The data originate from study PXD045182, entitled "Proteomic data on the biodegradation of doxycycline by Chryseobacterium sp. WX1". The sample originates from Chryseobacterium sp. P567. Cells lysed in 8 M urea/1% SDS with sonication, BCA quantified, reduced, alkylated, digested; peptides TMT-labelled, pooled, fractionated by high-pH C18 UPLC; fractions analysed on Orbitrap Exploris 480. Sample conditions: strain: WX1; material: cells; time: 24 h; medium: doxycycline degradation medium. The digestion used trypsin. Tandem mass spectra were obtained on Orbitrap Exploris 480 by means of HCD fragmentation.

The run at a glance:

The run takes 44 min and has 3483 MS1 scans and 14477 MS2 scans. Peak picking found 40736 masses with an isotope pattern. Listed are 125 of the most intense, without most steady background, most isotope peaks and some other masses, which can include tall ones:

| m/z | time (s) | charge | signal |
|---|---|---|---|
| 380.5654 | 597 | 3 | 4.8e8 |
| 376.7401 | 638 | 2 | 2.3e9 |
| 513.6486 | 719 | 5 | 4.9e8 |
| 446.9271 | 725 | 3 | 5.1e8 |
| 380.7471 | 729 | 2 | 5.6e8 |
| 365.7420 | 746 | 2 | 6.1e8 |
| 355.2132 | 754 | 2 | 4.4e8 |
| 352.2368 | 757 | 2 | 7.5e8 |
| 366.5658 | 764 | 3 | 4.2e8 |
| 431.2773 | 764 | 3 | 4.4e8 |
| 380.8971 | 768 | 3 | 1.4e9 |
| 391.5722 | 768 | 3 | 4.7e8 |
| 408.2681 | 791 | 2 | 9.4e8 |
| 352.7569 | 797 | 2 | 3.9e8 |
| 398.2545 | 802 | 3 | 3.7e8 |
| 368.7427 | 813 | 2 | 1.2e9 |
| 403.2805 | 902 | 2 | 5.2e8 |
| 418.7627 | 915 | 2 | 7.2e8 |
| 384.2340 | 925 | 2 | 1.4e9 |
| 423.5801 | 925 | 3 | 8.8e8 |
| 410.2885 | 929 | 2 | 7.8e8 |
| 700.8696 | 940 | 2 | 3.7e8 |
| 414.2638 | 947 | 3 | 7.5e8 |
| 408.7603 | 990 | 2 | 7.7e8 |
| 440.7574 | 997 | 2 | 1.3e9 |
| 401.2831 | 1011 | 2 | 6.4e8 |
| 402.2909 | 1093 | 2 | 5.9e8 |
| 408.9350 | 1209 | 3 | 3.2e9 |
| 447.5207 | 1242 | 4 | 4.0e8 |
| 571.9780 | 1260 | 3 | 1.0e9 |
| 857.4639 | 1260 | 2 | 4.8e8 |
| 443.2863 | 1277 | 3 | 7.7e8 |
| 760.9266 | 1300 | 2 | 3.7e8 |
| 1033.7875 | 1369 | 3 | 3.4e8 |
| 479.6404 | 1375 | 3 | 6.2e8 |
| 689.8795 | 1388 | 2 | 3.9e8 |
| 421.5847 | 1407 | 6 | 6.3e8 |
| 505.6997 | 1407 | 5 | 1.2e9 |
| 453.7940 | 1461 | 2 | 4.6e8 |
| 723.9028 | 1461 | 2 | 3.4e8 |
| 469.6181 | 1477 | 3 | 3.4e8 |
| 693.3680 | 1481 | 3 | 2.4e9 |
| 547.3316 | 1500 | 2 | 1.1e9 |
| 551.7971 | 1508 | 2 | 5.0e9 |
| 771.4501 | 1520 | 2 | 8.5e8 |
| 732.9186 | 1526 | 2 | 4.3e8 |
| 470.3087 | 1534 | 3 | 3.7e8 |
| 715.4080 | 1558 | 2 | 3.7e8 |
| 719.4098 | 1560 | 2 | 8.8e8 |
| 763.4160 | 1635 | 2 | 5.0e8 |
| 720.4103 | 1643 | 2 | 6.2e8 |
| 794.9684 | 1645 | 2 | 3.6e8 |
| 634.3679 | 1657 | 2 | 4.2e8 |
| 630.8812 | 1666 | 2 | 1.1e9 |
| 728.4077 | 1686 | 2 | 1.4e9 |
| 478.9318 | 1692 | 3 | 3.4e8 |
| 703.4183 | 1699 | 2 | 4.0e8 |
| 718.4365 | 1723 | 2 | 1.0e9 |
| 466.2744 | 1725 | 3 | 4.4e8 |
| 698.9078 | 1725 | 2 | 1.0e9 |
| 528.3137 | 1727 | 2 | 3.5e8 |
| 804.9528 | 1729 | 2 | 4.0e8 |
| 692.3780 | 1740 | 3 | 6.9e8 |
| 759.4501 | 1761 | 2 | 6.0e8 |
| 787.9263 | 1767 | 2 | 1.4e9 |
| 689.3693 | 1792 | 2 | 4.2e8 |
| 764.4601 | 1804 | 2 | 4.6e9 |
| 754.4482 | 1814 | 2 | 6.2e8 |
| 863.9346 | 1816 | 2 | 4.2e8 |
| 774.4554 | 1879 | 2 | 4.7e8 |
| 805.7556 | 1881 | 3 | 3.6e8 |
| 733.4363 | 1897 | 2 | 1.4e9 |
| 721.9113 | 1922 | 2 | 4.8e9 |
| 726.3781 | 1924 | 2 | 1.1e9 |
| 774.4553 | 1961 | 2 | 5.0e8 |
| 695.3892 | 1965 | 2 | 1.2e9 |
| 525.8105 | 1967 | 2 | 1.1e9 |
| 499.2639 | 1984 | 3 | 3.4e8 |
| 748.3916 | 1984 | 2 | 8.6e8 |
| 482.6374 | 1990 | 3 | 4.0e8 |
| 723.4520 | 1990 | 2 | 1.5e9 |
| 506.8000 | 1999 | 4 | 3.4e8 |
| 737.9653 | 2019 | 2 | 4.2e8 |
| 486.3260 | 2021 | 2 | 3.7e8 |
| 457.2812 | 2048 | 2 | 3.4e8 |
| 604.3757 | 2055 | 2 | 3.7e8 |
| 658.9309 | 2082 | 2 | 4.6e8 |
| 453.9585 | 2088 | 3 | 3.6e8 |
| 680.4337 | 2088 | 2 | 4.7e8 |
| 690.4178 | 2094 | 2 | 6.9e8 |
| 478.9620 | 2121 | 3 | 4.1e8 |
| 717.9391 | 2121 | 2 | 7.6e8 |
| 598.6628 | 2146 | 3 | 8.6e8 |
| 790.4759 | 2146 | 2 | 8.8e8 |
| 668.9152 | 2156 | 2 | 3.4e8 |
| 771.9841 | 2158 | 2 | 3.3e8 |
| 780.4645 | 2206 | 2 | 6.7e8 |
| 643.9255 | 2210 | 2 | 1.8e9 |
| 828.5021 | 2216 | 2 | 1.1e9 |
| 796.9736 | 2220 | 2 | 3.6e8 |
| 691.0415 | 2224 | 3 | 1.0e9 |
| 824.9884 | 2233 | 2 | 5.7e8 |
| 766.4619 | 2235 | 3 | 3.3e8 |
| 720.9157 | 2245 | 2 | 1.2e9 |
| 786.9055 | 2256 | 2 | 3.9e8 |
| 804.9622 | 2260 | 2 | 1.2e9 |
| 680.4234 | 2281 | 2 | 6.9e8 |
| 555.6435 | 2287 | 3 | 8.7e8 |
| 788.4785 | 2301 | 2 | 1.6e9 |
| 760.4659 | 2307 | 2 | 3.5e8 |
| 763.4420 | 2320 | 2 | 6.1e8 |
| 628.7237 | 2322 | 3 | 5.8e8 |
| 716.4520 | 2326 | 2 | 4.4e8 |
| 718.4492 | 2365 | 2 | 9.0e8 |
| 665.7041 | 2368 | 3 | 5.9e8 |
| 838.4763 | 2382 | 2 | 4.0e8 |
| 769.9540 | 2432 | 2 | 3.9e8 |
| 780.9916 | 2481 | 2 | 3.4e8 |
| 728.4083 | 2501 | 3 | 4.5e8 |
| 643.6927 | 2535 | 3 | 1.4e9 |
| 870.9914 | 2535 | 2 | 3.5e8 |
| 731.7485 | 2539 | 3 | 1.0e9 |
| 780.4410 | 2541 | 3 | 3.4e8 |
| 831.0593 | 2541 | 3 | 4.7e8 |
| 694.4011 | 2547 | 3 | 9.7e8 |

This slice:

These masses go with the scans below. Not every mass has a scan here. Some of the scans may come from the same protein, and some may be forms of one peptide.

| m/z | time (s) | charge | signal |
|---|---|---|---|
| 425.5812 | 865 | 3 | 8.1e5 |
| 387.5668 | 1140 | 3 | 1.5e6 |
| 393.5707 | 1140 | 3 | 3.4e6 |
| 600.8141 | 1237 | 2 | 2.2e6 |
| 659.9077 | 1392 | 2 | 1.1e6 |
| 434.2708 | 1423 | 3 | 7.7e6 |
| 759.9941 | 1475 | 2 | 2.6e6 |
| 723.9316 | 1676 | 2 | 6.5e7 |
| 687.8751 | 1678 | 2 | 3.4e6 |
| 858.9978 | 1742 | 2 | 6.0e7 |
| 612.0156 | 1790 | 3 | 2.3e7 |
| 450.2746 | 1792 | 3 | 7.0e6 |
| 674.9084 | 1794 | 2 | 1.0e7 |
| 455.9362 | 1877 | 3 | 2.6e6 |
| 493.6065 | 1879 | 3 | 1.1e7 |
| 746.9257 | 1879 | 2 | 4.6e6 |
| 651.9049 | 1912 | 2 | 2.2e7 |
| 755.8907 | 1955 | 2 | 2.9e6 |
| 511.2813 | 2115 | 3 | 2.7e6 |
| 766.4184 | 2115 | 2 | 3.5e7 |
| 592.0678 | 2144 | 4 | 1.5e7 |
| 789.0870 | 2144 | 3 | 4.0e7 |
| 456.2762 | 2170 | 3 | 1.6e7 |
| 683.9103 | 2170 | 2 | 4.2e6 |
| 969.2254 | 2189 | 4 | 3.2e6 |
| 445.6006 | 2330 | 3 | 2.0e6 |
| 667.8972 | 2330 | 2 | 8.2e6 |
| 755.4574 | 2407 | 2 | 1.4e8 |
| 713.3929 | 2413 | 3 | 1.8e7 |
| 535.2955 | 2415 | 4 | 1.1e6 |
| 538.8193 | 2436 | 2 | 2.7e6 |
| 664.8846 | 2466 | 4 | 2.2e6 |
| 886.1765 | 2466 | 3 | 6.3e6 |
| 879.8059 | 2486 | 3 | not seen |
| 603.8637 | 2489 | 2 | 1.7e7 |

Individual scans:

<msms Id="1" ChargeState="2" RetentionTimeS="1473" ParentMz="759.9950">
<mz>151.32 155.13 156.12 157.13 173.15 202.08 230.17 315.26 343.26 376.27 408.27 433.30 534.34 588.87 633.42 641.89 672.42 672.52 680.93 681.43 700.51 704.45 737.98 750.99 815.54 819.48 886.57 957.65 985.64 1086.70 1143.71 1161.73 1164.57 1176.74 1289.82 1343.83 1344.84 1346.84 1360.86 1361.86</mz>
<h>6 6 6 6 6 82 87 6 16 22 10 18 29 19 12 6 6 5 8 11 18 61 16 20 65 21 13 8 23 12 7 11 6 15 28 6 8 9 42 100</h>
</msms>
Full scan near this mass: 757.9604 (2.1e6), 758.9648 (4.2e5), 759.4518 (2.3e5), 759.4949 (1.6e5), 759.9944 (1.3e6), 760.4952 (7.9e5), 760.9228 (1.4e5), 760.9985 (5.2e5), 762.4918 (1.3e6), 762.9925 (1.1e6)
First choice: (tmt)-LK(tmt)DAVTGK(tmt) (prob. 0.99)
Peak labels:
* 376.27 = y1 +K(tmt)
* 433.30 = y2 +G
* 534.34 = y3 +T
* 633.42 = y4 +V
* 704.45 = y5 +A
* 819.48 = y6 +D
* 1176.74 = y7 +K(tmt)
* 588.87 = y7^2
* 343.26 = b1 +(tmt)-L
* 700.51 = b2 +K(tmt)
* 815.54 = b3 +D
* 886.57 = b4 +A
* 985.64 = b5 +V
* 1086.70 = b6 +T
* 1143.71 = b7 +G
* 315.26 = a1
* 672.52 = a2
* 957.65 = a5
* 750.99 = parent-18^2
* 230.17 = tag ion

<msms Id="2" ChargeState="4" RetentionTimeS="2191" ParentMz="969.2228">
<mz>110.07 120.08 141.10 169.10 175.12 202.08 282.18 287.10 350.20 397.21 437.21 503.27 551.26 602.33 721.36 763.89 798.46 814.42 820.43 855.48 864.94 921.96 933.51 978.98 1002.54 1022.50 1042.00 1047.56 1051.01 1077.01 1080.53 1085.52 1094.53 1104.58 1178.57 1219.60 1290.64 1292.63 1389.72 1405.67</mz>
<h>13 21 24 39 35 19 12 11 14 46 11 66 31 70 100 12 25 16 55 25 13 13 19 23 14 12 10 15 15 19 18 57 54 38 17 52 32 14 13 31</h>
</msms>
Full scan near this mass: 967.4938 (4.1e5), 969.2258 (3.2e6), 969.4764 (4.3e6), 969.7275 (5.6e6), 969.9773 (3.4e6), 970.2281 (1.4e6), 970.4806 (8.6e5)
First choice: (tmt)-TGDVPVGFTATNHTTGGNSGSPALDAN(deam)GNLVGLNFDR (prob. 0.98)
Peak labels:
* 175.12 = y1 +R
* 437.21 = y3 +FD
* 551.26 = y4 +N
* 721.36 = y6 +GL
* 820.43 = y7 +V
* 933.51 = y8 +L
* 1047.56 = y9 +N
* 1104.58 = y10 +G
* 1219.60 = y11 +N(deam)
* 1290.64 = y12 +A
* 1405.67 = y13 +D
* 503.27 = b3 +(tmt)-TGD
* 602.33 = b4 +V
* 798.46 = b6 +PV
* 855.48 = b7 +G
* 1002.54 = b8 +F
* 1389.72 = b12
* 763.89 = b13^2 +H
* 814.42 = b14^2 +T
* 864.94 = b15^2 +T
* 921.96 = b17^2 +GG
* 978.98 = b18^2 +N
* 1022.50 = b19^2 +S
* 1051.01 = b20^2 +G
* 1094.53 = b21^2 +S
* 1178.57 = b23^2 +PA
* 1292.63 = b25^2 +LD
* 1042.00 = b20-18^2
* 1085.52 = b21-18^2
* 141.10 = int PA-28
* 169.10 = int PA
* 282.18 = int PAL
* 287.10 = int N(deam)GN
* 397.21 = int PALD
* 110.07 = H immonium
* 120.08 = F immonium

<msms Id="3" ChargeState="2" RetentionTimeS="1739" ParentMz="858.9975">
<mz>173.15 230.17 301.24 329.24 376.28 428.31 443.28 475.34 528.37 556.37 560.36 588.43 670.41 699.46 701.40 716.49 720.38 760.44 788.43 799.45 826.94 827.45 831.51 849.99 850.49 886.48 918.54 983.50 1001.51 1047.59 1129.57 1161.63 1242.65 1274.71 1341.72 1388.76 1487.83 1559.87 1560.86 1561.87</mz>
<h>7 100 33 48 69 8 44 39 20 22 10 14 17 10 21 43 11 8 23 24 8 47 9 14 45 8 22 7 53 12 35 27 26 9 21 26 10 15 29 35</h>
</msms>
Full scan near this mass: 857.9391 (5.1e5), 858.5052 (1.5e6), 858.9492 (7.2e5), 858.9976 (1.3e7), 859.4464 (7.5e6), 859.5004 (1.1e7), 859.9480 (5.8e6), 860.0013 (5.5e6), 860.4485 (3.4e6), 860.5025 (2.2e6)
First choice: (tmt)-VNINESDQIVK(tmt) (prob. 0.99)
Peak labels:
* 376.28 = y1 +K(tmt)
* 475.34 = y2 +V
* 588.43 = y3 +I
* 716.49 = y4 +Q
* 831.51 = y5 +D
* 918.54 = y6 +S
* 1047.59 = y7 +E
* 1161.63 = y8 +N
* 1274.71 = y9 +I
* 1388.76 = y10 +N
* 329.24 = b1 +(tmt)-V
* 443.28 = b2 +N
* 556.37 = b3 +I
* 670.41 = b4 +N
* 799.45 = b5 +E
* 886.48 = b6 +S
* 1001.51 = b7 +D
* 1129.57 = b8 +Q
* 1242.65 = b9 +I
* 1341.72 = b10 +V
* 699.46 = y4-17
* 983.50 = b7-18
* 301.24 = a1
* 528.37 = a3
* 849.99 = parent-18^2
* 850.49 = parent-17^2
* 230.17 = tag ion

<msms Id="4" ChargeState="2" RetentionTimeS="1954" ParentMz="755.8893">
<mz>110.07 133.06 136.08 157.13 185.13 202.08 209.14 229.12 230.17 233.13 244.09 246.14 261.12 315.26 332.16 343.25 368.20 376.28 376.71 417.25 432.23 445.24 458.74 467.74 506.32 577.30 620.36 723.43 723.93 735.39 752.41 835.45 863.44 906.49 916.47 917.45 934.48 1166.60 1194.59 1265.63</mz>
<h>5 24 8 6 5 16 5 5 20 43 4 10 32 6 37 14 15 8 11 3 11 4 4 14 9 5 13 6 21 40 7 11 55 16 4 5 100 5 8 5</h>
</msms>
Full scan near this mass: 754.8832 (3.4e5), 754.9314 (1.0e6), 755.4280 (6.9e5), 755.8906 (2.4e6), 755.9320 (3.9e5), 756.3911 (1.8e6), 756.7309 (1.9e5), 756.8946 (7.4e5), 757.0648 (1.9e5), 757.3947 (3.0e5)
First choice: (tmt)-LYNDQAPYALN (prob. 0.99)
Peak labels:
* 133.06 = y1 +N
* 246.14 = y2 +L
* 577.30 = y5 +PYA
* 343.25 = b1 +(tmt)-L
* 506.32 = b2 +Y
* 620.36 = b3 +N
* 735.39 = b4 +D
* 863.44 = b5 +Q
* 934.48 = b6 +A
* 1194.59 = b8 +PY
* 1265.63 = b9 +A
* 229.12 = y2-17
* 916.47 = b6-18
* 917.45 = b6-17
* 315.26 = a1
* 835.45 = a5
* 906.49 = a6
* 1166.60 = a8
* 157.13 = int AL-28
* 185.13 = int AL
* 233.13 = int PY-28
* 244.09 = int DQ
* 261.12 = int PY
* 332.16 = int APY
* 445.24 = int PYAL
* 136.08 = Y immonium
* 230.17 = tag ion

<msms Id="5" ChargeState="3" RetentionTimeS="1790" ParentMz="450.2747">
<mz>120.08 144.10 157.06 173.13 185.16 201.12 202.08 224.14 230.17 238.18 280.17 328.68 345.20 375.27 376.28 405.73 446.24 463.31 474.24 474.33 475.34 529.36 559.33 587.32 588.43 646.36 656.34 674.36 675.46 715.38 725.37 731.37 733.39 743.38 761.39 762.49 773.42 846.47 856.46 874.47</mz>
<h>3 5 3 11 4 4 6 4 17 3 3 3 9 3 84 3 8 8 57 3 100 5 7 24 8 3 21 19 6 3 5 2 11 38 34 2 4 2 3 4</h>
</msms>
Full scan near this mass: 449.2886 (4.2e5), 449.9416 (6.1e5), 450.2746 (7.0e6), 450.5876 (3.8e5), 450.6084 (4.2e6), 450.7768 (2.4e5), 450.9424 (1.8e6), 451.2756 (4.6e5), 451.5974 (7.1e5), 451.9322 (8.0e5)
First choice: (tmt)-DEISSIVK(tmt) (prob. 0.99)
Peak labels:
* 376.28 = y1 +K(tmt)
* 475.34 = y2 +V
* 238.18 = y2^2
* 588.43 = y3 +I
* 675.46 = y4 +S
* 762.49 = y5 +S
* 345.20 = b1 +(tmt)-D
* 474.24 = b2 +E
* 587.32 = b3 +I
* 674.36 = b4 +S
* 761.39 = b5 +S
* 874.47 = b6 +I
* 656.34 = b4-18
* 743.38 = b5-18
* 856.46 = b6-18
* 446.24 = a2
* 559.33 = a3
* 646.36 = a4
* 733.39 = a5
* 846.47 = a6
* 173.13 = int IS-28
* 201.12 = int IS
* 230.17 = tag ion

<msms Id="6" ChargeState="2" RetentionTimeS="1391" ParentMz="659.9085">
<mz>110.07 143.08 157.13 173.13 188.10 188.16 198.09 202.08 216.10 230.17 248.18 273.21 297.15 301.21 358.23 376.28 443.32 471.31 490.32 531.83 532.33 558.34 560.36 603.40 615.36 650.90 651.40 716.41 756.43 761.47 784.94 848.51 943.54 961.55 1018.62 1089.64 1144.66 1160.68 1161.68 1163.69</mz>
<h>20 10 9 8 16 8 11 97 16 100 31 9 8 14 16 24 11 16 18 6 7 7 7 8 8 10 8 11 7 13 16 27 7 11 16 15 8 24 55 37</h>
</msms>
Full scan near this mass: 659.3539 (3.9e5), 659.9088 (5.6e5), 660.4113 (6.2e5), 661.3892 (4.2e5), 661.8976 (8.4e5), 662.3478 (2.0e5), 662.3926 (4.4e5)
First choice: (tmt)-AGISGTINK(tmt) (prob. 0.99)
Peak labels:
* 376.28 = y1 +K(tmt)
* 490.32 = y2 +N
* 603.40 = y3 +I
* 761.47 = y5 +GT
* 848.51 = y6 +S
* 1018.62 = y8 +GI
* 301.21 = b1 +(tmt)-A
* 358.23 = b2 +G
* 471.31 = b3 +I
* 558.34 = b4 +S
* 615.36 = b5 +G
* 716.41 = b6 +T
* 943.54 = b8 +IN
* 273.21 = a1
* 443.32 = a3
* 650.90 = parent-18^2
* 651.40 = parent-17^2
* 230.17 = tag ion

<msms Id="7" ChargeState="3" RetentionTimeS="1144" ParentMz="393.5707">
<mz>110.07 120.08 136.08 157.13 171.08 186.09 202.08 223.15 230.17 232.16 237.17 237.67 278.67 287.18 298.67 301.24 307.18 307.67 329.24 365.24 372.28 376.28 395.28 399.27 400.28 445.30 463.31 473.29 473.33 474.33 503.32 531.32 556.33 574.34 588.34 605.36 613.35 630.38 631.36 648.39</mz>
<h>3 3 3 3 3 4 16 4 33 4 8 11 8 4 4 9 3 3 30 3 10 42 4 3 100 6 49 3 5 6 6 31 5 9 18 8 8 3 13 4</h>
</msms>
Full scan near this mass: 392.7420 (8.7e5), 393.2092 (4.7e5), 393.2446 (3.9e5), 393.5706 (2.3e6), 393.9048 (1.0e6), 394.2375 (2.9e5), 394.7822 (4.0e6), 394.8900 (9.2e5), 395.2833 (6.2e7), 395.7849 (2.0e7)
First choice: (tmt)-VAMGQSK(tmt) (prob. 0.99)
Peak labels:
* 376.28 = y1 +K(tmt)
* 463.31 = y2 +S
* 232.16 = y2^2
* 648.39 = y4 +GQ
* 329.24 = b1 +(tmt)-V
* 400.28 = b2 +A
* 531.32 = b3 +M
* 588.34 = b4 +G
* 445.30 = y2-18
* 223.15 = y2-18^2
* 574.34 = y3-17
* 287.18 = y3-18^2
* 630.38 = y4-18
* 631.36 = y4-17
* 301.24 = a1
* 372.28 = a2
* 503.32 = a3
* 186.09 = int GQ
* 230.17 = tag ion

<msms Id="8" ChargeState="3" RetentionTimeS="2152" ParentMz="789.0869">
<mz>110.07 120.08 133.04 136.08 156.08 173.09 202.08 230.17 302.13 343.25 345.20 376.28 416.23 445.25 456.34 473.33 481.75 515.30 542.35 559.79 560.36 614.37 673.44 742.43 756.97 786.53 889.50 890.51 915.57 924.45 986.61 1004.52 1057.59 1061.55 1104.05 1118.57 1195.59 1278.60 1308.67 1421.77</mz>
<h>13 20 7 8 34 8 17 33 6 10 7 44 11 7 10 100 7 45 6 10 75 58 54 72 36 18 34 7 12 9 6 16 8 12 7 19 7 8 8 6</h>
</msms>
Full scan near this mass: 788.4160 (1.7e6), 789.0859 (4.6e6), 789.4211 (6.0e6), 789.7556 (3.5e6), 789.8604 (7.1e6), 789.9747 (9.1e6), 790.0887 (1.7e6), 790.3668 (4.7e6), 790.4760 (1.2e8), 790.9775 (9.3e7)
First choice: (tmt)-DAVVQFN(deam)GGC(cam)TAEIISPK(tmt) (prob. 0.99)
Peak labels:
* 376.28 = y1 +K(tmt)
* 473.33 = y2 +P
* 560.36 = y3 +S
* 673.44 = y4 +I
* 786.53 = y5 +I
* 915.57 = y6 +E
* 986.61 = y7 +A
* 345.20 = b1 +(tmt)-D
* 416.23 = b2 +A
* 515.30 = b3 +V
* 614.37 = b4 +V
* 742.43 = b5 +Q
* 889.50 = b6 +F
* 1004.52 = b7 +N(deam)
* 1061.55 = b8 +G
* 1118.57 = b9 +G
* 1278.60 = b10 +C(cam)
* 542.35 = y3-18
* 173.09 = int TA
* 302.13 = int TAE
* 120.08 = F immonium
* 133.04 = C(cam) immonium
* 230.17 = tag ion

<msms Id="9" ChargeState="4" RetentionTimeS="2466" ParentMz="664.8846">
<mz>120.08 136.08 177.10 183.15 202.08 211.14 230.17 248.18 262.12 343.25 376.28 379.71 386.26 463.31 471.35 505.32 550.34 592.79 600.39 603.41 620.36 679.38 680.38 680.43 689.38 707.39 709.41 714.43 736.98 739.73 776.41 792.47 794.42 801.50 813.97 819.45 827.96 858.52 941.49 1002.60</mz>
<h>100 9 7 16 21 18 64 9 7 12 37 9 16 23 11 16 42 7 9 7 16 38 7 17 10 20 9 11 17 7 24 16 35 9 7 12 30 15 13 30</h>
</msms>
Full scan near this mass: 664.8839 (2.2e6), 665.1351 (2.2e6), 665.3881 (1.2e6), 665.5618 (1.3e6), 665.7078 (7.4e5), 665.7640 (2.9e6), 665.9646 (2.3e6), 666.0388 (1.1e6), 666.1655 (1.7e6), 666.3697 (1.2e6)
First choice: (tmt)-LYNSSFNELK(tmt)PLIESSK(tmt) (prob. 0.99)
Peak labels:
* 376.28 = y1 +K(tmt)
* 463.31 = y2 +S
* 550.34 = y3 +S
* 679.38 = y4 +E
* 792.47 = y5 +I
* 1002.60 = y7 +PL
* 680.43 = y8^2 +K(tmt)
* 736.98 = y9^2 +L
* 801.50 = y10^2 +E
* 858.52 = y11^2 +N
* 343.25 = b1 +(tmt)-L
* 620.36 = b3 +YN
* 707.39 = b4 +S
* 794.42 = b5 +S
* 941.49 = b6 +F
* 827.96 = b10^2
* 689.38 = b4-18
* 776.41 = b5-18
* 819.45 = b10-17^2
* 183.15 = int PL-28
* 211.14 = int PL
* 262.12 = int FN
* 471.35 = int LK(tmt)
* 600.39 = int ELK(tmt)
* 714.43 = int NELK(tmt)
* 120.08 = F immonium
* 136.08 = Y immonium
* 230.17 = tag ion

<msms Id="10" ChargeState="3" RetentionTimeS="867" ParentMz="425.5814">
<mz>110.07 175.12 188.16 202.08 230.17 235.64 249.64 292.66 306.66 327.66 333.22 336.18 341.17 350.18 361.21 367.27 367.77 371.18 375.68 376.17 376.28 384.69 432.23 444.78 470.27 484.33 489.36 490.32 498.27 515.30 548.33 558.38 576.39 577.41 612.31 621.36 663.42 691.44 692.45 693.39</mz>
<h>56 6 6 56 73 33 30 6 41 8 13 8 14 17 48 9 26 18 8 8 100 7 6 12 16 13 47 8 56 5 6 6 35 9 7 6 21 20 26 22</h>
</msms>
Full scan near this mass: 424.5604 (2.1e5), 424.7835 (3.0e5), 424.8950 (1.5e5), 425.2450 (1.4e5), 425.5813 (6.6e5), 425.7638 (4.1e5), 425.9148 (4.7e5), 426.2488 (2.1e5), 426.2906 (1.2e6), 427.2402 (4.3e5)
First choice: (tmt)-MHNSSLK(tmt) (prob. 0.99)
Peak labels:
* 376.28 = y1 +K(tmt)
* 489.36 = y2 +L
* 576.39 = y3 +S
* 663.42 = y4 +S
* 361.21 = b1 +(tmt)-M
* 498.27 = b2 +H
* 249.64 = b2^2
* 612.31 = b3 +N
* 306.66 = b3^2
* 350.18 = b4^2 +S
* 558.38 = y3-18
* 341.17 = b4-18^2
* 384.69 = b5-18^2
* 333.22 = a1
* 470.27 = a2
* 110.07 = H immonium
* 230.17 = tag ion

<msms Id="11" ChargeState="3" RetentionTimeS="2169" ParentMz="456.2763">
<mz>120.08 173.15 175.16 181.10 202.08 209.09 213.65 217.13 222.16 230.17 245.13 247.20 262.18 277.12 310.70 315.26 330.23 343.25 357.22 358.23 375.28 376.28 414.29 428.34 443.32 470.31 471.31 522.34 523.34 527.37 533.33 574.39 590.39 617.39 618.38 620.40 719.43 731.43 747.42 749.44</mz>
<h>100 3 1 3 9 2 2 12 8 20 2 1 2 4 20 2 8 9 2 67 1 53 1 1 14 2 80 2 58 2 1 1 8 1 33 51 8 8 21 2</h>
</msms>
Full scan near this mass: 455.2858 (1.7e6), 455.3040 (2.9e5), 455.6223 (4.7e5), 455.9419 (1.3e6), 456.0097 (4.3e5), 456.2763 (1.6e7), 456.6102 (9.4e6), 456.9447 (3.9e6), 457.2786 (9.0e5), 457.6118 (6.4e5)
First choice: (tmt)-QIFEPFK(tmt) (prob. 0.99)
Peak labels:
* 376.28 = y1 +K(tmt)
* 523.34 = y2 +F
* 262.18 = y2^2
* 620.40 = y3 +P
* 310.70 = y3^2
* 749.44 = y4 +E
* 358.23 = b1 +(tmt)-Q
* 471.31 = b2 +I
* 618.38 = b3 +F
* 747.42 = b4 +E
* 731.43 = y4-18
* 330.23 = a1
* 443.32 = a2
* 590.39 = a3
* 719.43 = a4
* 217.13 = int PF-28
* 245.13 = int PF
* 277.12 = int FE
* 120.08 = F immonium
* 230.17 = tag ion

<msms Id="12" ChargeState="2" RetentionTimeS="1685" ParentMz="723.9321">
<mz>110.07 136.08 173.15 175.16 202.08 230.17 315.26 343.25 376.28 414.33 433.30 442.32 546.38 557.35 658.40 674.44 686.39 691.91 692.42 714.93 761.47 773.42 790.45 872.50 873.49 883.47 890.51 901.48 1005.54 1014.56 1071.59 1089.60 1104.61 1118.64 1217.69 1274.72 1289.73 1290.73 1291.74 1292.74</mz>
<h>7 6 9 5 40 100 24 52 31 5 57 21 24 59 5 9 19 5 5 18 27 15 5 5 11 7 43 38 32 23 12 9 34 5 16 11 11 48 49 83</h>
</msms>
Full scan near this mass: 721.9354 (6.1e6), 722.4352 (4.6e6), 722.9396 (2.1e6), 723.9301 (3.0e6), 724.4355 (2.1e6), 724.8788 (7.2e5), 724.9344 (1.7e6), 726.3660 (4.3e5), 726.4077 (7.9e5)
First choice: (tmt)-LVDESQIGK(tmt) (prob. 0.99)
Peak labels:
* 376.28 = y1 +K(tmt)
* 433.30 = y2 +G
* 546.38 = y3 +I
* 674.44 = y4 +Q
* 761.47 = y5 +S
* 890.51 = y6 +E
* 1005.54 = y7 +D
* 1104.61 = y8 +V
* 343.25 = b1 +(tmt)-L
* 442.32 = b2 +V
* 557.35 = b3 +D
* 686.39 = b4 +E
* 773.42 = b5 +S
* 901.48 = b6 +Q
* 1014.56 = b7 +I
* 1071.59 = b8 +G
* 872.50 = y6-18
* 873.49 = y6-17
* 883.47 = b6-18
* 315.26 = a1
* 414.33 = a2
* 658.40 = a4
* 714.93 = parent-18^2
* 230.17 = tag ion

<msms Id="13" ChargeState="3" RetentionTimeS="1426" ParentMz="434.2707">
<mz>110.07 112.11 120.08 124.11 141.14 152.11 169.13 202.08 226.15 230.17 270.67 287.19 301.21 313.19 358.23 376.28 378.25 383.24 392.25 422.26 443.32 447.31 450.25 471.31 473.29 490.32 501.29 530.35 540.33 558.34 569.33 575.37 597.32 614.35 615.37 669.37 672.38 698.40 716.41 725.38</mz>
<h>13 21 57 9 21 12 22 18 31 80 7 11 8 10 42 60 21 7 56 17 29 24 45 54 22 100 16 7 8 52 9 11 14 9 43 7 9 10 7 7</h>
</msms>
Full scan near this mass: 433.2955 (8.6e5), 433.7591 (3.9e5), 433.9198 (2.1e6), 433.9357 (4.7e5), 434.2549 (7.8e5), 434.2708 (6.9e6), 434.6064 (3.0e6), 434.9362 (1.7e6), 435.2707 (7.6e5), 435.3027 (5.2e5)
Against scan 6, the neutral mass is about 18.01 Da lighter. Shared peaks include scan 6's b1, b2, b3, b4, b5, y1 and y2. Moved by the same mass: that scan's b6 to 698.40.
First choice: (tmt)-AGISGT(-h2o)INK(tmt) (prob. 0.70); or anything else (prob. 0.30)
Peak labels:
* 376.28 = y1 +K(tmt)
* 490.32 = y2 +N
* 301.21 = b1 +(tmt)-A
* 358.23 = b2 +G
* 471.31 = b3 +I
* 558.34 = b4 +S
* 615.37 = b5 +G
* 698.40 = b6 +T(-h2o)
* 473.29 = y2-17
* 540.33 = b4-18
* 443.32 = a3
* 530.35 = a4
* 230.17 = tag ion

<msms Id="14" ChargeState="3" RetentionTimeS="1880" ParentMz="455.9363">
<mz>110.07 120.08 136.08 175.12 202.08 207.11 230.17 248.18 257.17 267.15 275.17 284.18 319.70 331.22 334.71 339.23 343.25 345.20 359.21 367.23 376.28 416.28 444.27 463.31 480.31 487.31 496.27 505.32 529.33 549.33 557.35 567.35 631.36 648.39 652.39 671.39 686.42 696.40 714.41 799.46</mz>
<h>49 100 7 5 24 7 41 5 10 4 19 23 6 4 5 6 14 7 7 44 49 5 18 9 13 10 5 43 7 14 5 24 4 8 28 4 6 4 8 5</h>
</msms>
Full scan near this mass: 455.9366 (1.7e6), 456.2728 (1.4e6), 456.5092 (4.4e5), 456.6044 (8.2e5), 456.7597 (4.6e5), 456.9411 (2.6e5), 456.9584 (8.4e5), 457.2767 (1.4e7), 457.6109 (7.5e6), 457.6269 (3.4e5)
First choice: (tmt)-HISFFEK(tmt) (prob. 0.99)
Peak labels:
* 376.28 = y1 +K(tmt)
* 505.32 = y2 +E
* 652.39 = y3 +F
* 799.46 = y4 +F
* 367.23 = b1 +(tmt)-H
* 480.31 = b2 +I
* 567.35 = b3 +S
* 284.18 = b3^2
* 714.41 = b4 +F
* 487.31 = y2-18
* 549.33 = b3-18
* 275.17 = b3-18^2
* 696.40 = b4-18
* 339.23 = a1
* 686.42 = a4
* 110.07 = H immonium
* 120.08 = F immonium
* 230.17 = tag ion

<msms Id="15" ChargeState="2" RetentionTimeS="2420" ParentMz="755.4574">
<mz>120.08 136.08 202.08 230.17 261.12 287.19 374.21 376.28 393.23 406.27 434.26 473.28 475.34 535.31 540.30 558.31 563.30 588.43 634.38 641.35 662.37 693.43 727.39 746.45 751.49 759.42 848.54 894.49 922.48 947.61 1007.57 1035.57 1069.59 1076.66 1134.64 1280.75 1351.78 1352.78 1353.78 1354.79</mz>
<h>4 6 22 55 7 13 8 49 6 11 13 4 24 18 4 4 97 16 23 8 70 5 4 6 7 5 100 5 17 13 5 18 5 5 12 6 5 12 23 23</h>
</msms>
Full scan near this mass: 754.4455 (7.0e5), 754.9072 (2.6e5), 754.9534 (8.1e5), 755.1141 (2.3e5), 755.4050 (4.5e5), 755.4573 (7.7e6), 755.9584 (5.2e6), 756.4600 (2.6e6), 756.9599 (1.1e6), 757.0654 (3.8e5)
First choice: (tmt)-GFEVPYLVK(tmt) (prob. 0.99)
Peak labels:
* 376.28 = y1 +K(tmt)
* 475.34 = y2 +V
* 588.43 = y3 +L
* 751.49 = y4 +Y
* 848.54 = y5 +P
* 947.61 = y6 +V
* 1076.66 = y7 +E
* 287.19 = b1 +(tmt)-G
* 434.26 = b2 +F
* 563.30 = b3 +E
* 662.37 = b4 +V
* 759.42 = b5 +P
* 922.48 = b6 +Y
* 1035.57 = b7 +L
* 1134.64 = b8 +V
* 406.27 = a2
* 535.31 = a3
* 634.38 = a4
* 894.49 = a6
* 1007.57 = a7
* 746.45 = parent-18^2
* 261.12 = int PY
* 374.21 = int PYL
* 473.28 = int VPYL
* 120.08 = F immonium
* 136.08 = Y immonium
* 230.17 = tag ion

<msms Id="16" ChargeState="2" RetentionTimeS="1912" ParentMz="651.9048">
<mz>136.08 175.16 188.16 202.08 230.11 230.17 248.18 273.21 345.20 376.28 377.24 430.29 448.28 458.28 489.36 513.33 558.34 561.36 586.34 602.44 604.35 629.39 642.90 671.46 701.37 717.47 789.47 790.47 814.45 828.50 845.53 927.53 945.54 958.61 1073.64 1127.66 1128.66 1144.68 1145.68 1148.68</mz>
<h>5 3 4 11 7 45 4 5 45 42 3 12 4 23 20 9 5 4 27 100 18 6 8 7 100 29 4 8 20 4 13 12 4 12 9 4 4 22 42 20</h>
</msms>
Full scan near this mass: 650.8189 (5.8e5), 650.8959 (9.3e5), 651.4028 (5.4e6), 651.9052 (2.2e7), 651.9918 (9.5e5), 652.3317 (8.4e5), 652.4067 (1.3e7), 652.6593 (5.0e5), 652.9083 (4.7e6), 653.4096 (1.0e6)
First choice: (tmt)-DLQDILK(tmt) (prob. 0.95)
Peak labels:
* 376.28 = y1 +K(tmt)
* 489.36 = y2 +L
* 602.44 = y3 +I
* 717.47 = y4 +D
* 845.53 = y5 +Q
* 958.61 = y6 +L
* 345.20 = b1 +(tmt)-D
* 458.28 = b2 +L
* 586.34 = b3 +Q
* 701.37 = b4 +D
* 814.45 = b5 +I
* 927.53 = b6 +L
* 828.50 = y5-17
* 430.29 = a2
* 558.34 = a3
* 642.90 = parent-18^2
* 230.17 = tag ion

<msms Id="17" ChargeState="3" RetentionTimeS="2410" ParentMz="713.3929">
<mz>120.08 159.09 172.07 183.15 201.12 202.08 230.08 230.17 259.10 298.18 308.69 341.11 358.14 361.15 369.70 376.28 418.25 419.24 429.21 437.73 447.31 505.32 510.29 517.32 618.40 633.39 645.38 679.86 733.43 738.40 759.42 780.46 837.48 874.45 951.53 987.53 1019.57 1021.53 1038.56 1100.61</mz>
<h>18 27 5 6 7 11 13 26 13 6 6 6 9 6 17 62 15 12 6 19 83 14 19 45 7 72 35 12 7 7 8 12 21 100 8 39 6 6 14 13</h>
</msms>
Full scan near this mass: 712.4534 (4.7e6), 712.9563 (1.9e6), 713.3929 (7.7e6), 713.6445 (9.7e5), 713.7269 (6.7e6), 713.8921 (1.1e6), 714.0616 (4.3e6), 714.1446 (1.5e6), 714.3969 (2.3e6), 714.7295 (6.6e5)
First choice: (tmt)-STVQNDLLSNGFWAK(tmt) (prob. 0.99)
Peak labels:
* 376.28 = y1 +K(tmt)
* 447.31 = y2 +A
* 633.39 = y3 +W
* 780.46 = y4 +F
* 837.48 = y5 +G
* 951.53 = y6 +N
* 1038.56 = y7 +S
* 418.25 = b2 +(tmt)-ST
* 517.32 = b3 +V
* 645.38 = b4 +Q
* 759.42 = b5 +N
* 874.45 = b6 +D
* 987.53 = b7 +L
* 1100.61 = b8 +L
* 308.69 = y3-17^2
* 1021.53 = y7-17
* 738.40 = y11-18^2
* 172.07 = int NG
* 201.12 = int TV
* 230.08 = int ND
* 259.10 = int SNG
* 358.14 = int QND
* 120.08 = F immonium
* 159.09 = W immonium
* 230.17 = tag ion

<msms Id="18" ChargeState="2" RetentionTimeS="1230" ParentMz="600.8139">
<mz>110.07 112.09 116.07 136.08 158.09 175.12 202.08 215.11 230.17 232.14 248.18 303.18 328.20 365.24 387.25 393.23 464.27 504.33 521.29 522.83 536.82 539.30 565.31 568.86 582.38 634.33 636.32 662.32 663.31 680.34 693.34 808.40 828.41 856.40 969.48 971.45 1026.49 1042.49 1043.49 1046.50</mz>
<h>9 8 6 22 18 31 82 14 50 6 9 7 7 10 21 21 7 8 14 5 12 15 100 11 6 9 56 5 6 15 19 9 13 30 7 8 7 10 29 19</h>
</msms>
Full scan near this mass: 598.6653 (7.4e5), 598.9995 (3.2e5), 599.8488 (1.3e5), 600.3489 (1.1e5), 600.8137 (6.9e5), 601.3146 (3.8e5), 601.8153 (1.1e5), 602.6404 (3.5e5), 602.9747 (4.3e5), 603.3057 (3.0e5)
First choice: (tmt)-YQN(deam)GYLGR (prob. 0.99)
Peak labels:
* 175.12 = y1 +R
* 232.14 = y2 +G
* 565.31 = y5 +GYL
* 680.34 = y6 +N(deam)
* 808.40 = y7 +Q
* 393.23 = b1 +(tmt)-Y
* 521.29 = b2 +Q
* 636.32 = b3 +N(deam)
* 693.34 = b4 +G
* 856.40 = b5 +Y
* 969.48 = b6 +L
* 158.09 = y1-17
* 215.11 = y2-17
* 328.20 = y3-17
* 663.31 = y6-17
* 365.24 = a1
* 828.41 = a5
* 112.09 = R-17 immonium
* 136.08 = Y immonium
* 230.17 = tag ion

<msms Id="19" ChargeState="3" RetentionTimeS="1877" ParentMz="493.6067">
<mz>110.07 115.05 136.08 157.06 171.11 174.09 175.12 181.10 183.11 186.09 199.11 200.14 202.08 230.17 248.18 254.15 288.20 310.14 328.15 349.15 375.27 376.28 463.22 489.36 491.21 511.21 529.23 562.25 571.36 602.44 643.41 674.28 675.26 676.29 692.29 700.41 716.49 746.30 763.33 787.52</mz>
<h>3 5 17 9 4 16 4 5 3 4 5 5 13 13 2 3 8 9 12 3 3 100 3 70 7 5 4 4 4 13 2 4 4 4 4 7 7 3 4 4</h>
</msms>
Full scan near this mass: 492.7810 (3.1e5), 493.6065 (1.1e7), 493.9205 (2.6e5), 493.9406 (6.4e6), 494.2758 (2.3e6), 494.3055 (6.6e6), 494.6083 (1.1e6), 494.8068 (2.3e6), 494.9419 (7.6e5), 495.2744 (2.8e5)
First choice: NSPTEYANLLK(tmt) (prob. 0.99)
Peak labels:
* 376.28 = y1 +K(tmt)
* 489.36 = y2 +L
* 602.44 = y3 +L
* 716.49 = y4 +N
* 787.52 = y5 +A
* 529.23 = b5
* 692.29 = b6 +Y
* 763.33 = b7 +A
* 511.21 = b5-18
* 674.28 = b6-18
* 675.26 = b6-17
* 746.30 = b7-17
* 174.09 = a2
* 171.11 = int PT-28
* 181.10 = int PT-18
* 186.09 = int AN
* 199.11 = int PT
* 310.14 = int PTE-18
* 328.15 = int PTE
* 349.15 = int YAN
* 491.21 = int PTEY
* 562.25 = int PTEYA
* 676.29 = int PTEYAN
* 136.08 = Y immonium
* 230.17 = tag ion

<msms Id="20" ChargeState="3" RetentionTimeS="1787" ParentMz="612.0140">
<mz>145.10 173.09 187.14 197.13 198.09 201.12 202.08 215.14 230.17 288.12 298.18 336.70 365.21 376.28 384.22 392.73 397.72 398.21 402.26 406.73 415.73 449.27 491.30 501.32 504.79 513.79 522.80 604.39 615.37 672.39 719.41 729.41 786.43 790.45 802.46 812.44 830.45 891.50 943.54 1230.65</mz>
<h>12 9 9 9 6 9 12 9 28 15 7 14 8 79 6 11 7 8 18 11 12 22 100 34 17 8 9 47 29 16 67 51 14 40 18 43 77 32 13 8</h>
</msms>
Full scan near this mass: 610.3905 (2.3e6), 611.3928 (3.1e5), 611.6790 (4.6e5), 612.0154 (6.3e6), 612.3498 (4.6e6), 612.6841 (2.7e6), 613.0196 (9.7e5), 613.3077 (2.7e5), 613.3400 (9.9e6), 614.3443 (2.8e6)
First choice: (tmt)-TAVNGGTLTADIDK(tmt) (prob. 0.99)
Peak labels:
* 376.28 = y1 +K(tmt)
* 491.30 = y2 +D
* 604.39 = y3 +I
* 719.41 = y4 +D
* 790.45 = y5 +A
* 891.50 = y6 +T
* 402.26 = b2 +(tmt)-TA
* 501.32 = b3 +V
* 615.37 = b4 +N
* 672.39 = b5 +G
* 729.41 = b6 +G
* 830.45 = b7 +T
* 943.54 = b8 +L
* 1230.65 = b11 +TAD
* 812.44 = b7-18
* 802.46 = a7
* 145.10 = int TA-28
* 173.09 = int TA
* 187.14 = int TL-28
* 197.13 = int TL-18
* 215.14 = int TL
* 288.12 = int TAD
* 230.17 = tag ion

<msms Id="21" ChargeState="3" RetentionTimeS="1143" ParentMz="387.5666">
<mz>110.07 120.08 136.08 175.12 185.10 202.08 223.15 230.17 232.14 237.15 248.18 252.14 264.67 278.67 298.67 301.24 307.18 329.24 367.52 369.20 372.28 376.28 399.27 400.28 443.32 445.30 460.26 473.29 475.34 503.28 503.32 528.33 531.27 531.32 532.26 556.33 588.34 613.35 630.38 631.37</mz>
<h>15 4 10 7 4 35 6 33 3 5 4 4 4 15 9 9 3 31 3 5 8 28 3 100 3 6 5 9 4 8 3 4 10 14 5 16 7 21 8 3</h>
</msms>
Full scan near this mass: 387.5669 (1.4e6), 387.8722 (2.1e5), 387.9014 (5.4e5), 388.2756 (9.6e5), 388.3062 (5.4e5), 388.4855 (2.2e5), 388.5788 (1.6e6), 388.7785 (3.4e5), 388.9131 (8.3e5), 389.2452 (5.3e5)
Compared with scan 7, this peptide measures about 18.01 Da lighter. Recurring here: scan 7's b1, b2, b3, b4 and y1. Shifted by that mass, divided by the ion's charge: scan 7's y2 to 445.30, y2^2 to 223.15, y4 to 630.38.
First choice: (tmt)-VAMGQS(-h2o)K(tmt) (prob. 0.90)
Peak labels:
* 376.28 = y1 +K(tmt)
* 445.30 = y2 +S(-h2o)
* 223.15 = y2^2
* 630.38 = y4 +GQ
* 329.24 = b1 +(tmt)-V
* 400.28 = b2 +A
* 531.32 = b3 +M
* 588.34 = b4 +G
* 556.33 = y3-17
* 278.67 = y3-17^2
* 613.35 = y4-17
* 307.18 = y4-17^2
* 301.24 = a1
* 372.28 = a2
* 503.32 = a3
* 230.17 = tag ion

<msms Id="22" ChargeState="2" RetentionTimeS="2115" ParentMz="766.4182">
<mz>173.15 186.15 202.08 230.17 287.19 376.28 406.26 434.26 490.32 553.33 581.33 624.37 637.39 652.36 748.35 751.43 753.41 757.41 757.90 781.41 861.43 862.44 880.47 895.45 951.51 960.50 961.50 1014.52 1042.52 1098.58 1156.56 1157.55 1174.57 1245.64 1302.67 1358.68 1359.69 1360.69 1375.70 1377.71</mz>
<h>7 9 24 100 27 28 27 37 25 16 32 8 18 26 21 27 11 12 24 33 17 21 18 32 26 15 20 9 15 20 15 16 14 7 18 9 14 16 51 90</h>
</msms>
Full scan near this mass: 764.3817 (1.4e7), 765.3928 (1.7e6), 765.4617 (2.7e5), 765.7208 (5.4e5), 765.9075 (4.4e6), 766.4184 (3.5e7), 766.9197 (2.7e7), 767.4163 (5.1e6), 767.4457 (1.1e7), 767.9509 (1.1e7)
First choice: (tmt)-GFFAENFNK(tmt) (prob. 0.99)
Peak labels:
* 376.28 = y1 +K(tmt)
* 490.32 = y2 +N
* 637.39 = y3 +F
* 751.43 = y4 +N
* 880.47 = y5 +E
* 951.51 = y6 +A
* 1098.58 = y7 +F
* 1245.64 = y8 +F
* 287.19 = b1 +(tmt)-G
* 434.26 = b2 +F
* 581.33 = b3 +F
* 652.36 = b4 +A
* 781.41 = b5 +E
* 895.45 = b6 +N
* 1042.52 = b7 +F
* 1156.56 = b8 +N
* 406.26 = a2
* 553.33 = a3
* 624.37 = a4
* 753.41 = a5
* 1014.52 = a7
* 757.41 = parent-18^2
* 757.90 = parent-17^2
* 230.17 = tag ion

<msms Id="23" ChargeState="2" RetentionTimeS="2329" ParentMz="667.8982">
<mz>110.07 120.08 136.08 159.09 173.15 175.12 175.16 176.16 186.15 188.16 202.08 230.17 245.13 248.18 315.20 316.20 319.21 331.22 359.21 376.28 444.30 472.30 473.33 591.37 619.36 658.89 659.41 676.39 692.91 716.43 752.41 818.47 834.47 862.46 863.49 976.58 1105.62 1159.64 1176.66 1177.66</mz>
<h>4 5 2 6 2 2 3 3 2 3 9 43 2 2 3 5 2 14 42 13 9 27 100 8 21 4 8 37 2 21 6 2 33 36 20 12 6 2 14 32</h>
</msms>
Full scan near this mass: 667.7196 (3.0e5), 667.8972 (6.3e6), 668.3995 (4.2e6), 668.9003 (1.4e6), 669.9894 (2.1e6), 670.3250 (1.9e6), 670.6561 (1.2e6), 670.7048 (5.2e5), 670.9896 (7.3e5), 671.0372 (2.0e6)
First choice: (tmt)-ELFGWPK(tmt) (prob. 0.99)
Peak labels:
* 376.28 = y1 +K(tmt)
* 473.33 = y2 +P
* 659.41 = y3 +W
* 716.43 = y4 +G
* 863.49 = y5 +F
* 976.58 = y6 +L
* 359.21 = b1 +(tmt)-E
* 472.30 = b2 +L
* 619.36 = b3 +F
* 676.39 = b4 +G
* 862.46 = b5 +W
* 331.22 = a1
* 444.30 = a2
* 591.37 = a3
* 834.47 = a5
* 658.89 = parent-18^2
* 120.08 = F immonium
* 159.09 = W immonium
* 230.17 = tag ion

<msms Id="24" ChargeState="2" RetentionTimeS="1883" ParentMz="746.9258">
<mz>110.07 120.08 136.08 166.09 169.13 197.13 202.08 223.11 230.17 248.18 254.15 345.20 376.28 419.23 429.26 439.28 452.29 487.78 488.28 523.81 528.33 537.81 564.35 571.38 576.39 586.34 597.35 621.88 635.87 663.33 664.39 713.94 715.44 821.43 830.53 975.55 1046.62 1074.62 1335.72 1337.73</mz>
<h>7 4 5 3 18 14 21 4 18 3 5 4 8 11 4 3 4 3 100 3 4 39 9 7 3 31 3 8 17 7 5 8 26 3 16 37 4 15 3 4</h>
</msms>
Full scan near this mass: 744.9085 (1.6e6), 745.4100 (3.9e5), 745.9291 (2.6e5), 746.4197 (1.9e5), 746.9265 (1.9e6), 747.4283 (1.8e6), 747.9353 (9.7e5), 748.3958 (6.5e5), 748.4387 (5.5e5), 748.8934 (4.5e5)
First choice: (tmt)-DK(tmt)TGDVPVGF (prob. 0.99)
Peak labels:
* 166.09 = y1 +F
* 223.11 = y2 +G
* 419.23 = y4 +PV
* 345.20 = b1 +(tmt)-D
* 975.55 = b5
* 488.28 = b5^2
* 1074.62 = b6 +V
* 537.81 = b6^2
* 586.34 = b7^2 +P
* 635.87 = b8^2 +V
* 664.39 = b9^2 +G
* 1046.62 = a6
* 169.13 = int VP-28
* 197.13 = int VP
* 254.15 = int PVG
* 120.08 = F immonium
* 230.17 = tag ion

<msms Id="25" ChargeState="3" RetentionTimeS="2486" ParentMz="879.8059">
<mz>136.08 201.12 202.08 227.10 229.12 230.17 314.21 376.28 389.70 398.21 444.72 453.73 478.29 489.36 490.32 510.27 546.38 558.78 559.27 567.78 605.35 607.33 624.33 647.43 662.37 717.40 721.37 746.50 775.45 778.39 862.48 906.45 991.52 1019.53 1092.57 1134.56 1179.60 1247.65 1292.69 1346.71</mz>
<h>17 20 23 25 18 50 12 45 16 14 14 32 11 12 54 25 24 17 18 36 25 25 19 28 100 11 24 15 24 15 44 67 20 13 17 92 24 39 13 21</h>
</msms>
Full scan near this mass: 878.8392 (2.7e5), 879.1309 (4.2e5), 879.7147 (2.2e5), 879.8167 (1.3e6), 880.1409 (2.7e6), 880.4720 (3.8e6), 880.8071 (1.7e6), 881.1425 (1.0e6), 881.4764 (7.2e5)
First choice: (tmt)-FTENGQIDLVLATESLGENK(tmt) picked at isotope +1 (prob. 0.65); or (tmt)-FTENGQIDLVLATESLGEN(deam)K(tmt) (prob. 0.25)
Either deamidation, or the instrument picked a heavier isotope.
Peak labels, taking the likeliest candidate:
* 376.28 = y1 +K(tmt)
* 490.32 = y2 +N
* 478.29 = b2 +(tmt)-FT
* 607.33 = b3 +E
* 721.37 = b4 +N
* 778.39 = b5 +G
* 906.45 = b6 +Q
* 1019.53 = b7 +I
* 1134.56 = b8 +D
* 1247.65 = b9 +L
* 1346.71 = b10 +V
* 230.17 = tag ion

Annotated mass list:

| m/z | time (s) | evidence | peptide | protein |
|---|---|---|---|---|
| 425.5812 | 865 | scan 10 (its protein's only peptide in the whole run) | (tmt)-MHNSSLK(tmt) | CocE/NonD family hydrolase (A0A411DH03) (rests on one peptide) |
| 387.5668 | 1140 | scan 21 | (tmt)-VAMGQS(-h2o)K(tmt) | (Fe-S)-binding protein (A0A411DP28) |
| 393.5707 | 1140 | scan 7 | (tmt)-VAMGQSK(tmt) | (Fe-S)-binding protein (A0A411DP28) |
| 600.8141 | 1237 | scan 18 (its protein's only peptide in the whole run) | (tmt)-YQN(deam)GYLGR | M1 family peptidase (A0A411DQ93) (rests on one peptide) |
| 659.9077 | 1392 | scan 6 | (tmt)-AGISGTINK(tmt) | Efflux RND transporter periplasmic adaptor subunit (A0A411DQB9) |
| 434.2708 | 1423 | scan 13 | (tmt)-AGISGT(-h2o)INK(tmt) (uncertain) | Efflux RND transporter periplasmic adaptor subunit (A0A411DQB9), if the peptide is right |
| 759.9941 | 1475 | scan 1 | (tmt)-LK(tmt)DAVTGK(tmt) | histidine kinase (A0A411DKY7) |
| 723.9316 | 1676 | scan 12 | (tmt)-LVDESQIGK(tmt) | Efflux RND transporter periplasmic adaptor subunit (A0A411DQB9) |
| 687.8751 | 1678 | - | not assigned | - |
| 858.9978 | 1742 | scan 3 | (tmt)-VNINESDQIVK(tmt) | S9 family peptidase (A0A411DM74) |
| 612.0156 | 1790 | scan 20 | (tmt)-TAVNGGTLTADIDK(tmt) | Dipeptidyl-peptidase (A0A411DN70) |
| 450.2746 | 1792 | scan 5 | (tmt)-DEISSIVK(tmt) | histidine kinase (A0A411DKY7) |
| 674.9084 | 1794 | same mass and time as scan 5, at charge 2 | (tmt)-DEISSIVK(tmt) | histidine kinase (A0A411DKY7) |
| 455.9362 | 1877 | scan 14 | (tmt)-HISFFEK(tmt) | Adenosine kinase (A0A411DMC6) |
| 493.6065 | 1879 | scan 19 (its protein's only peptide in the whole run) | NSPTEYANLLK(tmt) | S9 family peptidase (A0A411DPV5) (rests on one peptide) |
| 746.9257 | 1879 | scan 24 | (tmt)-DK(tmt)TGDVPVGF | Dipeptidyl-peptidase (A0A411DN70) |
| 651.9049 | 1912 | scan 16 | (tmt)-DLQDILK(tmt) | Adenosine kinase (A0A411DMC6) |
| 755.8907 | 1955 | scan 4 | (tmt)-LYNDQAPYALN | Dipeptidyl-peptidase (A0A411DN70) |
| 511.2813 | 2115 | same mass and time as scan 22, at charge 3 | (tmt)-GFFAENFNK(tmt) | S9 family peptidase (A0A411DM74) |
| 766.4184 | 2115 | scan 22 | (tmt)-GFFAENFNK(tmt) | S9 family peptidase (A0A411DM74) |
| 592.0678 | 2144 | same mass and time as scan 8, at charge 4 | (tmt)-DAVVQFN(deam)GGC(cam)TAEIISPK(tmt) | Dipeptidyl-peptidase (A0A411DN70) |
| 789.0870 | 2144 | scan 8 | (tmt)-DAVVQFN(deam)GGC(cam)TAEIISPK(tmt) | Dipeptidyl-peptidase (A0A411DN70) |
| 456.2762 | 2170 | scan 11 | (tmt)-QIFEPFK(tmt) | S9 family peptidase (A0A411DM74) |
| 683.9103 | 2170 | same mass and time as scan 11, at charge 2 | (tmt)-QIFEPFK(tmt) | S9 family peptidase (A0A411DM74) |
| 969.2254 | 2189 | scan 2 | (tmt)-TGDVPVGFTATNHTTGGNSGSPALDAN(deam)GNLVGLNFDR | Dipeptidyl-peptidase (A0A411DN70) |
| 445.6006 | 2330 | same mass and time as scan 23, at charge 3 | (tmt)-ELFGWPK(tmt) | (Fe-S)-binding protein (A0A411DP28) |
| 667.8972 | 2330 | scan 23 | (tmt)-ELFGWPK(tmt) | (Fe-S)-binding protein (A0A411DP28) |
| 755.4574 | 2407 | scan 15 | (tmt)-GFEVPYLVK(tmt) | S9 family peptidase (A0A411DM74) |
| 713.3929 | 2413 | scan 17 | (tmt)-STVQNDLLSNGFWAK(tmt) | Dipeptidyl-peptidase (A0A411DN70) |
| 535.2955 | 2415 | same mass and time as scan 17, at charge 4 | (tmt)-STVQNDLLSNGFWAK(tmt) | Dipeptidyl-peptidase (A0A411DN70) |
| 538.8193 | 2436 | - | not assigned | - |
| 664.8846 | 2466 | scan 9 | (tmt)-LYNSSFNELK(tmt)PLIESSK(tmt) | Adenosine kinase (A0A411DMC6) |
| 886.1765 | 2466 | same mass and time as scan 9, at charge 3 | (tmt)-LYNSSFNELK(tmt)PLIESSK(tmt) | Adenosine kinase (A0A411DMC6) |
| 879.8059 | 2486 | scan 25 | (tmt)-FTENGQIDLVLATESLGENK(tmt) picked at isotope +1 (uncertain) | histidine kinase (A0A411DKY7) |
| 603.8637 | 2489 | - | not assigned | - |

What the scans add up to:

- Scans 1, 5 and 25: 3 peptides of histidine kinase (EU348_07435, A0A411DKY7, Chryseobacterium indologenes). These scans cover residues 185-192, 418-425 and 471-490 of its 577 residues.
- Scans 2, 4, 8, 17, 20 and 24: 6 peptides of Dipeptidyl-peptidase (EU348_11795, A0A411DN70, Chryseobacterium indologenes). These scans cover residues 58-75, 93-107, 369-379, 485-498 and 627-665 of its 712 residues.
- Scans 3, 11, 15 and 22: 4 peptides of S9 family peptidase (EU348_09810, A0A411DM74, Chryseobacterium indologenes). These scans cover residues 180-186, 613-623, 629-637 and 659-667 of its 667 residues.
- Scans 6 and 12: 2 peptides of Efflux RND transporter periplasmic adaptor subunit (EU348_15830, A0A411DQB9, Chryseobacterium indologenes). These scans cover residues 169-177 and 206-214 of its 353 residues. Scan 13 may belong here too.
- Scans 7, 21 and 23: 2 peptides of (Fe-S)-binding protein (EU348_13325, A0A411DP28, Chryseobacterium indologenes). These scans cover residues 53-59 and 145-151 of its 445 residues.
- Scans 9, 14 and 16: 3 peptides of Adenosine kinase (EU348_09925, A0A411DMC6, Chryseobacterium indologenes). These scans cover residues 80-96, 260-266 and 324-330 of its 502 residues.